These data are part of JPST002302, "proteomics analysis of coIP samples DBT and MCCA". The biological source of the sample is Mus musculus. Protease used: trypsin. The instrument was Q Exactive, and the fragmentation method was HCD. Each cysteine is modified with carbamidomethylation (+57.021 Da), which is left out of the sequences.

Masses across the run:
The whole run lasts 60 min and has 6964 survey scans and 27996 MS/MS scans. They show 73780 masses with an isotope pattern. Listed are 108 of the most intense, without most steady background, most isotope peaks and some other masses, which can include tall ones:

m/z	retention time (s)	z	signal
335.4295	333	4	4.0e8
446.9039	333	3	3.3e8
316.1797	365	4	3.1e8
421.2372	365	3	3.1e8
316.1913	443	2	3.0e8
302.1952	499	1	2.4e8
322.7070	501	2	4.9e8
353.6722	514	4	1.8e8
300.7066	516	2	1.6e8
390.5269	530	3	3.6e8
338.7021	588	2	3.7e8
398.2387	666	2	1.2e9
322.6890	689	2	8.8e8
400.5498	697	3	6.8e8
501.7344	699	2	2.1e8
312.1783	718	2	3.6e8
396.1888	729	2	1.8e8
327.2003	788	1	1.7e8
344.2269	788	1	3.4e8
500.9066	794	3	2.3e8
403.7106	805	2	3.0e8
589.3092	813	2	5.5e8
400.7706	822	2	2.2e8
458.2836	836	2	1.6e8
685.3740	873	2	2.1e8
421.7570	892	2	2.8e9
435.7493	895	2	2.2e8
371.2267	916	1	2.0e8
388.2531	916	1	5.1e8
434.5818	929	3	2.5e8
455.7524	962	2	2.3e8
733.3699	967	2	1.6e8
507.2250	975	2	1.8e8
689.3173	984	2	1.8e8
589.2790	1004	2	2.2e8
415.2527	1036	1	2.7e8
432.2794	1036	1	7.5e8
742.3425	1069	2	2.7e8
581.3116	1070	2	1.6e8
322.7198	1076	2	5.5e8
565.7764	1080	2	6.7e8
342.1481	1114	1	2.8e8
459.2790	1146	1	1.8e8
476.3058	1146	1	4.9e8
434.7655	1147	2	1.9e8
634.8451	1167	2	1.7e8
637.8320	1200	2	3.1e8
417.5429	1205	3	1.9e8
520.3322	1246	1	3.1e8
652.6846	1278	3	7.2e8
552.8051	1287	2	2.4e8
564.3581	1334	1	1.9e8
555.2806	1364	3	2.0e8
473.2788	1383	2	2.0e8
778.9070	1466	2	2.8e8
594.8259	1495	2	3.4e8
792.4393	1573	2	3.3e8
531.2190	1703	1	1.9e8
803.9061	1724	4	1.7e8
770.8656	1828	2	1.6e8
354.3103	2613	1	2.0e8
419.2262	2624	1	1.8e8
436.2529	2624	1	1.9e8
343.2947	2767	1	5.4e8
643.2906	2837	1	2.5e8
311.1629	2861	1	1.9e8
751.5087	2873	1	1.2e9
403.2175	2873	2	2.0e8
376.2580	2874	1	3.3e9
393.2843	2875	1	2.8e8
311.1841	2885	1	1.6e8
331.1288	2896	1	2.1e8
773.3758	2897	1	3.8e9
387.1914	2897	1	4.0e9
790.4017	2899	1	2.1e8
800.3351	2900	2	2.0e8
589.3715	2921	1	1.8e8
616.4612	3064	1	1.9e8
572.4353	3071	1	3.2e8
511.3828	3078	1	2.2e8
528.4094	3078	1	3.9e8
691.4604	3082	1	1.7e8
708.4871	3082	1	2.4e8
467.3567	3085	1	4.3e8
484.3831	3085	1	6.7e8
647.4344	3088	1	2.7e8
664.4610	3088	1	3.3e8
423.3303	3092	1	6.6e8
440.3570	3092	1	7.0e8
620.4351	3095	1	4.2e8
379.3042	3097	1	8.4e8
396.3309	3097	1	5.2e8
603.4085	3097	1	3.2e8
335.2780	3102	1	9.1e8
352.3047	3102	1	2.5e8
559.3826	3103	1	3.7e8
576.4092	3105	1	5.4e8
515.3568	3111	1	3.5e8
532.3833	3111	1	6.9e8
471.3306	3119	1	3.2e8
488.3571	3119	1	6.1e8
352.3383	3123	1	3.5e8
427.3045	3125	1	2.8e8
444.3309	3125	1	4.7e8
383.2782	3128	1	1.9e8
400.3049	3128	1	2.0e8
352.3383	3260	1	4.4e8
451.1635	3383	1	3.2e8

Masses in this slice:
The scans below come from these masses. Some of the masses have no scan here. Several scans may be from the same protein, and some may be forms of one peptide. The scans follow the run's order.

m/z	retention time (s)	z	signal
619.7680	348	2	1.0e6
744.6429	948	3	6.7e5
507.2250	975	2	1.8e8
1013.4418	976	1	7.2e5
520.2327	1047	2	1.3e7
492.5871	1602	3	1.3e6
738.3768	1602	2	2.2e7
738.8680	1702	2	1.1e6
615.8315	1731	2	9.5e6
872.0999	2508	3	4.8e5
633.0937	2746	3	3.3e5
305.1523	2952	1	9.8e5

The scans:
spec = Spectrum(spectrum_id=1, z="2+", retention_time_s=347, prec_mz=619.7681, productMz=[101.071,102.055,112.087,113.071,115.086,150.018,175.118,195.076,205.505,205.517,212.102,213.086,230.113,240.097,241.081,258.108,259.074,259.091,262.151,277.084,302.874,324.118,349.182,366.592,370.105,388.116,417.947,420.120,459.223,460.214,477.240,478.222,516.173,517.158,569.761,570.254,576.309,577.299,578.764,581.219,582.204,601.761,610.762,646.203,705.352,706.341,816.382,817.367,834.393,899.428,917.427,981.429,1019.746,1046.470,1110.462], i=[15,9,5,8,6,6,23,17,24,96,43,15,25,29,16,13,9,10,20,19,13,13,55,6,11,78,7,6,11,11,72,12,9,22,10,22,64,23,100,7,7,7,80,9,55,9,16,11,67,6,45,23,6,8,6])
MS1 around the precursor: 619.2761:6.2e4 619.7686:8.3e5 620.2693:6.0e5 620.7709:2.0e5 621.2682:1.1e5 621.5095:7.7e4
Annotation: 175.118: y1 +R, 262.151: y2 +S, 349.182: y3 +S, 477.240: y4 +Q, 576.309: y5 +V, 705.352: y6 +E, 834.393: y7 +Q[Deamidated], 981.429: y8 +M[Oxidation], 1110.462: y9 +E, 258.108: b2 +QE, 460.214: y4-NH3, 816.382: y7-H2O, 817.367: y7-NH3, 917.427: y8-CH4SO, 1046.470: y9-CH4SO, 240.097: b2-H2O, 241.081: b2-NH3, 388.116: b3-NH3, 516.173: b4-H2O, 517.158: b4-NH3, 646.203: b5-NH3, 101.071: a1, 230.113: a2, 610.762: parent-H2O^2, 259.074: EM[Oxidation]-H2O internal, 259.091: Q[Deamidated]E internal, 277.084: EM[Oxidation] internal, 102.055: imm E, 112.087: imm R-NH3
Peptide candidates: {"QEM[Oxidation]Q[Deamidated]EVQSSR": 0.99}
Source protein: Heterogeneous nuclear ribonucleoproteins A2/B1 (Hnrnpa2b1, O88569)

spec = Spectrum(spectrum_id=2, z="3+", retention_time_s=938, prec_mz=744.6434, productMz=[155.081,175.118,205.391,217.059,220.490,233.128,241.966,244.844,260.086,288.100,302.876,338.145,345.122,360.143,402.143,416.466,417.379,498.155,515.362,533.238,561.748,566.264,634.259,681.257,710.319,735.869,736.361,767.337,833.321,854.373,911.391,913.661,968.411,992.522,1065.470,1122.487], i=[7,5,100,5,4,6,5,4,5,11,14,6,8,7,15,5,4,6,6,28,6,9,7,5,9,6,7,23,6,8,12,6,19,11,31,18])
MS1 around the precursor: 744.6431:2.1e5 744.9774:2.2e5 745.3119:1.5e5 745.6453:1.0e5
Annotation: 175.118: y1 +R, 566.264: y6, 710.319: y8 +GS, 767.337: y9 +G, 854.373: y10 +S, 911.391: y11 +G, 968.411: y12 +G, 1065.470: y13 +P, 533.238: y13^2, 1122.487: y14 +G, 561.748: y14^2, 288.100: b2 +[Delta:H(2)C(2)]-NM[Oxidation], 345.122: b3 +G, 402.143: b4 +G, 833.321: b9, 338.145: b4-CH4SO, 155.081: GP internal
Peptide candidates: {"[Delta:H(2)C(2)]-NM[Oxidation]GGPYGGGNYGPGGSGGSGGYGGR": 0.90}
Source protein: Heterogeneous nuclear ribonucleoproteins A2/B1 (Hnrnpa2b1, O88569)

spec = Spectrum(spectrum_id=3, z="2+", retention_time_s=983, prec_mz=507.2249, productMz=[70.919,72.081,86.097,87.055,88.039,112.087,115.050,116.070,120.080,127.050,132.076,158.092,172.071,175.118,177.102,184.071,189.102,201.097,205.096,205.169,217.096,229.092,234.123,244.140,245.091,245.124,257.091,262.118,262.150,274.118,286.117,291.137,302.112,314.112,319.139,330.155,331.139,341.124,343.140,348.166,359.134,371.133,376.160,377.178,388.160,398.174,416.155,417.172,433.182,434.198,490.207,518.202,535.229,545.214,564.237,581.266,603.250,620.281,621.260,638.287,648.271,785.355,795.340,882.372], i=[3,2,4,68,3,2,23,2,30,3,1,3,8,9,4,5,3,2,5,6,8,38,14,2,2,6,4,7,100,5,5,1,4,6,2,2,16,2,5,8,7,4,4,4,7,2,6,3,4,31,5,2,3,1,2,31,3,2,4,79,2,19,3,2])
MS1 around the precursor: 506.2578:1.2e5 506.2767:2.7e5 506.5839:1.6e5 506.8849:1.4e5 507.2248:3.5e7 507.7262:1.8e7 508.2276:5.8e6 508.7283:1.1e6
Annotation: 175.118: y1 +R, 262.150: y2 +S, 377.178: y3 +D, 434.198: y4 +G, 581.266: y5 +F, 291.137: y5^2, 638.287: y6 +G, 785.355: y7 +F, 115.050: b2 +GG, 229.092: b3 +N, 376.160: b4 +F, 433.182: b5 +G, 158.092: y1-NH3, 244.140: y2-H2O, 245.124: y2-NH3, 417.172: y4-NH3, 564.237: y5-NH3, 620.281: y6-H2O, 621.260: y6-NH3, 882.372: y8-NH3, 359.134: b4-NH3, 416.155: b5-NH3, 87.055: a2, 201.097: a3, 348.166: a4, 172.071: GN internal, 177.102: FG-CO internal, 205.096: FG internal, 234.123: NF-CO internal, 262.118: NF internal, 319.139: GNF internal, 88.039: imm D, 112.087: imm R-NH3, 120.080: imm F
Peptide candidates: {"GGNFGFGDSR": 0.99}
Source protein: Heterogeneous nuclear ribonucleoproteins A2/B1 (Hnrnpa2b1, O88569)

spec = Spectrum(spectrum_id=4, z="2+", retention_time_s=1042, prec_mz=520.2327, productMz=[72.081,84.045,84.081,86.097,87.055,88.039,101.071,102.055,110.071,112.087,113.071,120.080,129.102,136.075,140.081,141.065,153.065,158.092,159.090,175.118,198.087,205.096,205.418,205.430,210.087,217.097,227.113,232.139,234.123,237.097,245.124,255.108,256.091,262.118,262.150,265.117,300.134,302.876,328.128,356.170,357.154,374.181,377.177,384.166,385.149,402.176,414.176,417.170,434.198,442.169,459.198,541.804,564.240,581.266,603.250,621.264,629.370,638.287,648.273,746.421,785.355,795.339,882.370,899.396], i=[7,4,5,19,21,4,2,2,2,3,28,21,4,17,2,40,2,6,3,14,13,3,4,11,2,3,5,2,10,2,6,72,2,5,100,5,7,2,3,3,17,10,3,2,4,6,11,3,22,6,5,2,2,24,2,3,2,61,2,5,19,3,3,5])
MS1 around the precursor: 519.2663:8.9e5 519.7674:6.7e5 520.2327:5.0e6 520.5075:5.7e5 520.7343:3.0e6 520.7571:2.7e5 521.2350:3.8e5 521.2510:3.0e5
Compared with scan 3, this peptide measures about 26.02 Da heavier. Shared peaks include that scan's y1, y2, y3, y4, y5, y6 and y7. Moved by the same mass: that scan's b2 to 141.065, b3 to 255.108, b4 to 402.176, b5 to 459.198.
Annotation: 175.118: y1 +R, 262.150: y2 +S, 377.177: y3 +D, 434.198: y4 +G, 581.266: y5 +F, 638.287: y6 +G, 785.355: y7 +F, 899.396: y8 +N, 84.045: b1 +[Delta:H(2)C(2)]-G, 141.065: b2 +G, 255.108: b3 +N, 402.176: b4 +F, 459.198: b5 +G, 158.092: y1-NH3, 245.124: y2-NH3, 417.170: y4-NH3, 564.240: y5-NH3, 621.264: y6-NH3, 882.370: y8-NH3, 237.097: b3-H2O, 384.166: b4-H2O, 385.149: b4-NH3, 442.169: b5-NH3, 113.071: a2, 227.113: a3, 374.181: a4, 205.096: FG internal, 234.123: NF-CO internal, 262.118: NF internal, 87.055: imm N, 88.039: imm D, 112.087: imm R-NH3, 120.080: imm F
Peptide candidates: {"[Delta:H(2)C(2)]-GGNFGFGDSR": 0.85}
Source protein: Heterogeneous nuclear ribonucleoproteins A2/B1 (Hnrnpa2b1, O88569)

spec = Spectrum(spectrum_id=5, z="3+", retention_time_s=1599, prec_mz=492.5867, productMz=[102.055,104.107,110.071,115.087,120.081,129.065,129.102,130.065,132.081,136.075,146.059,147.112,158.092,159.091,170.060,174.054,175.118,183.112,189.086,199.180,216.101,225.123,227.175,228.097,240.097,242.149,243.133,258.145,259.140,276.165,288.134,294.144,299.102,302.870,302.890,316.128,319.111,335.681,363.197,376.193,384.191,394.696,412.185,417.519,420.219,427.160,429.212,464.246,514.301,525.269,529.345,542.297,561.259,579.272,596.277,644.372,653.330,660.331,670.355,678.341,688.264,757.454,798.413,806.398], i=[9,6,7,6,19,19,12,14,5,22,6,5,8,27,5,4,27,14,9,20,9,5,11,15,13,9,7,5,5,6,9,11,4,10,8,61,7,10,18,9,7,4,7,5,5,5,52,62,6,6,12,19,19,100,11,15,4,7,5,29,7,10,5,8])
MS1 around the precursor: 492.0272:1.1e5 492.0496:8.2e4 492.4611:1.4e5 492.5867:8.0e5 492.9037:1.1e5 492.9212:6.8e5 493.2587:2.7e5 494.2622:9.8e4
Annotation: 175.118: y1 +R, 276.165: y2 +T, 363.197: y3 +S, 464.246: y4 +T, 579.272: y5 +D, 678.341: y6 +V, 806.398: y7 +Q, 316.128: b2 +WE, 429.212: b3 +L, 542.297: b4 +L, 670.355: b5 +Q, 798.413: b6 +Q, 158.092: y1-NH3, 259.140: y2-NH3, 561.259: y5-H2O, 660.331: y6-H2O, 394.696: y7-H2O^2, 653.330: b5-NH3, 288.134: a2, 514.301: a4, 189.086: TS internal, 199.180: LL-CO internal, 225.123: EL-H2O internal, 227.175: LL internal, 242.149: LQ internal, 243.133: EL internal, 102.055: imm E, 159.091: imm W
Peptide candidates: {"WELLQQVDTSTR": 0.99}
Source protein: Keratin, type II cytoskeletal 1 (KRT1, P04264, Homo sapiens) (or a close relative), a common contaminant

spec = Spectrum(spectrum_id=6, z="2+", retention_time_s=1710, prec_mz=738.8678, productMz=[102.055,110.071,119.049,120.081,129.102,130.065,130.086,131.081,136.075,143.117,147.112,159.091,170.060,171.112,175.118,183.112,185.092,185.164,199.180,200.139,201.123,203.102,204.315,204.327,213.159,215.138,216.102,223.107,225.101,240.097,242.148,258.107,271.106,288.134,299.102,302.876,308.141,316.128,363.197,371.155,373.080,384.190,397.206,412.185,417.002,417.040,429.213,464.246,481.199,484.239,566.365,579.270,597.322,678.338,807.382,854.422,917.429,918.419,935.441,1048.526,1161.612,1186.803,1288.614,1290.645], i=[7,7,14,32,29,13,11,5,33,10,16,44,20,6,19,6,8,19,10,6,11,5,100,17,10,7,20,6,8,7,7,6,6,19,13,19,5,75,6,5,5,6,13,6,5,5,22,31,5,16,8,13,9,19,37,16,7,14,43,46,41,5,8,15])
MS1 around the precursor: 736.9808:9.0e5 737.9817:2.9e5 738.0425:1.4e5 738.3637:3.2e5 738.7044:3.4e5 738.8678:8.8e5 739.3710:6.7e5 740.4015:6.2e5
Relative to scan 5, the neutral mass is about 0.98 Da heavier. The peaks in common include that scan's b2, b3, y1, y3, y4, y5 and y6. Moved by the same mass: scan 5's y7 to 807.382.
Annotation: 175.118: y1 +R, 363.197: y3 +ST, 464.246: y4 +T, 579.270: y5 +D, 678.338: y6 +V, 807.382: y7 +Q[Deamidated], 935.441: y8 +Q, 1048.526: y9 +L, 1161.612: y10 +L, 1290.645: y11 +E, 316.128: b2 +WE, 429.213: b3 +L, 917.429: y8-H2O, 918.419: y8-NH3, 288.134: a2, 242.148: LQ internal, 258.107: QQ[Deamidated] internal, 102.055: imm E, 159.091: imm W
Peptide candidates: {"WELLQQ[Deamidated]VDTSTR": 0.99}
Source protein: Keratin, type II cytoskeletal 1 (KRT1, P04264, Homo sapiens) (or a close relative), a common contaminant

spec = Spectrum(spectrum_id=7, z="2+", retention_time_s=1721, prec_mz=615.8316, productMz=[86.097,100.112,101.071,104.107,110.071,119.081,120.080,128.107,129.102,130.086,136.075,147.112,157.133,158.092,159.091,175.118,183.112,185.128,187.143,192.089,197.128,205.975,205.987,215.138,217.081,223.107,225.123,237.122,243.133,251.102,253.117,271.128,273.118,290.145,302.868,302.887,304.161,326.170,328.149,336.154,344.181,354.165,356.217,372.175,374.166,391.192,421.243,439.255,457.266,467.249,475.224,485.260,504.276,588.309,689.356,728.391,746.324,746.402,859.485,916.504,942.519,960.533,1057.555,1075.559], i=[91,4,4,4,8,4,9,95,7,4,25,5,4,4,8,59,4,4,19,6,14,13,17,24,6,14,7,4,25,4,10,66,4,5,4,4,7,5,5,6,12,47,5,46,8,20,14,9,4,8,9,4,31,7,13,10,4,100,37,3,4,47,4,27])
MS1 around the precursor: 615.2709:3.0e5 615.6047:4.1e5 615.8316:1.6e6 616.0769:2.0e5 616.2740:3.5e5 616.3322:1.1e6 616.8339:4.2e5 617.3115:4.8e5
Annotation: 175.118: y1 +R, 290.145: y2 +D, 391.192: y3 +T, 504.276: y4 +I, 746.402: y6 +EI, 859.485: y7 +I, 960.533: y8 +T, 1075.559: y9 +D, 271.128: b2 +[Acetyl]-ID, 372.175: b3 +T, 485.260: b4 +I, 158.092: y1-NH3, 273.118: y2-NH3, 374.166: y3-NH3, 728.391: y6-H2O, 421.243: y7-H2O^2, 942.519: y8-H2O, 1057.555: y9-H2O, 253.117: b2-H2O, 354.165: b3-H2O, 467.249: b4-H2O, 128.107: a1, 243.133: a2, 344.181: a3, 457.266: a4, 187.143: TI-CO internal, 197.128: TI-H2O internal, 215.138: TI internal, 217.081: DT internal, 356.217: IEI internal, 86.097: imm L/I
Peptide candidates: {"[Acetyl]-IDTIEIITDR": 0.85}
Source protein: Heterogeneous nuclear ribonucleoproteins A2/B1 (Hnrnpa2b1, O88569)

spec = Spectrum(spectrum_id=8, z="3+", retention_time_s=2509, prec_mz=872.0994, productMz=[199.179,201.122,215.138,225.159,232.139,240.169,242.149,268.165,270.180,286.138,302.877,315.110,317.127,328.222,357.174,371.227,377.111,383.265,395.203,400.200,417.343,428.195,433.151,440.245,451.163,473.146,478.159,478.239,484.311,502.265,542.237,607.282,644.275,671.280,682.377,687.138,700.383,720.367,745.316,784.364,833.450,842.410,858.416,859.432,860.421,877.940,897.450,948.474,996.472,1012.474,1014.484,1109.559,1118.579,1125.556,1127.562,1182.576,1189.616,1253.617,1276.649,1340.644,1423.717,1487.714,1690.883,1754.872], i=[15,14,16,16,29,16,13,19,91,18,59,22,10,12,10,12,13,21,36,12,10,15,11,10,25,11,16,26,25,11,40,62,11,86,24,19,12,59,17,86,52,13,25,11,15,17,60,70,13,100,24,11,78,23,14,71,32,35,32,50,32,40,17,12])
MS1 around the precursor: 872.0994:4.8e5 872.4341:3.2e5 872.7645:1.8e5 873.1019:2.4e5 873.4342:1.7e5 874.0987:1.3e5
Annotation: 232.139: y2 +GR, 395.203: y3 +Y, 542.237: y4 +M[Oxidation], 671.280: y5 +E, 784.364: y6 +L, 897.450: y7 +L, 1012.474: y8 +D, 1125.556: y9 +L, 1182.576: y10 +G, 1253.617: y11 +A, 1340.644: y12 +S, 1487.714: y13 +F, 1754.872: y16 +PGI, 877.940: y16^2, 270.180: b3 +GVI, 383.265: b4 +L, 484.311: b5 +T, 700.383: b7 +SE, 860.421: b8 +C, 1014.484: b10 +PG, 1127.562: b11 +I, 478.239: y4-CH4SO, 607.282: y5-CH4SO, 720.367: y6-CH4SO, 833.450: y7-CH4SO, 948.474: y8-CH4SO, 1118.579: y10-CH4SO, 1189.616: y11-CH4SO, 1276.649: y12-CH4SO, 1423.717: y13-CH4SO, 1690.883: y16-CH4SO, 682.377: b7-H2O, 842.410: b8-H2O, 996.472: b10-H2O, 1109.559: b11-H2O, 215.138: LT internal, 242.149: AGL internal, 268.165: PGI internal, 286.138: GLD internal, 315.110: CPG internal, 328.222: ILT internal, 357.174: AGLD internal, 377.111: SEC internal, 428.195: CPGI internal, 478.159: TSEC internal, 502.265: PGIFS internal
Peptide candidates: {"GVILTSECPGIFSAGLDLLEM[Oxidation]YGR": 0.99}
Source protein: Enoyl-CoA delta isomerase 1, mitochondrial (Eci1, P42125)

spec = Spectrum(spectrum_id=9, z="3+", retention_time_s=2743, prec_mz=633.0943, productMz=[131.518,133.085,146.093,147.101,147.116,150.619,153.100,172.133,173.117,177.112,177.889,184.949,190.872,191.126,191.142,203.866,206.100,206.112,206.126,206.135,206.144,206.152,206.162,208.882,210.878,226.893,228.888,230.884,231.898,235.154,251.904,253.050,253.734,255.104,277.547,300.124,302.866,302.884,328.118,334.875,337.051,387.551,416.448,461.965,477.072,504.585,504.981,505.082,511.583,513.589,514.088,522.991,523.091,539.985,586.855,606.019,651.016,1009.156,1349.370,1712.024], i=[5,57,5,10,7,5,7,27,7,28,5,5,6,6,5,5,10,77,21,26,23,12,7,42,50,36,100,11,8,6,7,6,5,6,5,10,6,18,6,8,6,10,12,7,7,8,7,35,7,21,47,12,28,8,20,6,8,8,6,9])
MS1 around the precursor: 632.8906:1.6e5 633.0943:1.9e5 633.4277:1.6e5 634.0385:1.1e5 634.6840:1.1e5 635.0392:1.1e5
Annotation: no ion series assigned
Peptide candidates: no reliable match

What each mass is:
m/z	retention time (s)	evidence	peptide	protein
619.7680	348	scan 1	QEM[Oxidation]Q[Deamidated]EVQSSR	Hnrnpa2b1
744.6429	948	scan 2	[Delta:H(2)C(2)]-NM[Oxidation]GGPYGGGNYGPGGSGGSGGYGGR	Hnrnpa2b1
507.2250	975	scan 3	GGNFGFGDSR	Hnrnpa2b1
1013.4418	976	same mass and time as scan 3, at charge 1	GGNFGFGDSR	Hnrnpa2b1
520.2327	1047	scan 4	[Delta:H(2)C(2)]-GGNFGFGDSR	Hnrnpa2b1
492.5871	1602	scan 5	WELLQQVDTSTR	KRT1 of Homo sapiens (or a close relative), a contaminant
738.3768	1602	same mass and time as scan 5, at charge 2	WELLQQVDTSTR	KRT1 of Homo sapiens (or a close relative), a contaminant
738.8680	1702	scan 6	WELLQQ[Deamidated]VDTSTR	KRT1 of Homo sapiens (or a close relative), a contaminant
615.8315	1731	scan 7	[Acetyl]-IDTIEIITDR	Hnrnpa2b1
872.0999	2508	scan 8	GVILTSECPGIFSAGLDLLEM[Oxidation]YGR	Eci1
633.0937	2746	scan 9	no label	-
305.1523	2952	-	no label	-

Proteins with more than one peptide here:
- Scans 1, 2, 3, 4 and 7: 4 peptides of Heterogeneous nuclear ribonucleoproteins A2/B1 (Hnrnpa2b1, O88569). These scans cover residues 138-147, 191-200, 204-213 and 326-350 of its 353 residues.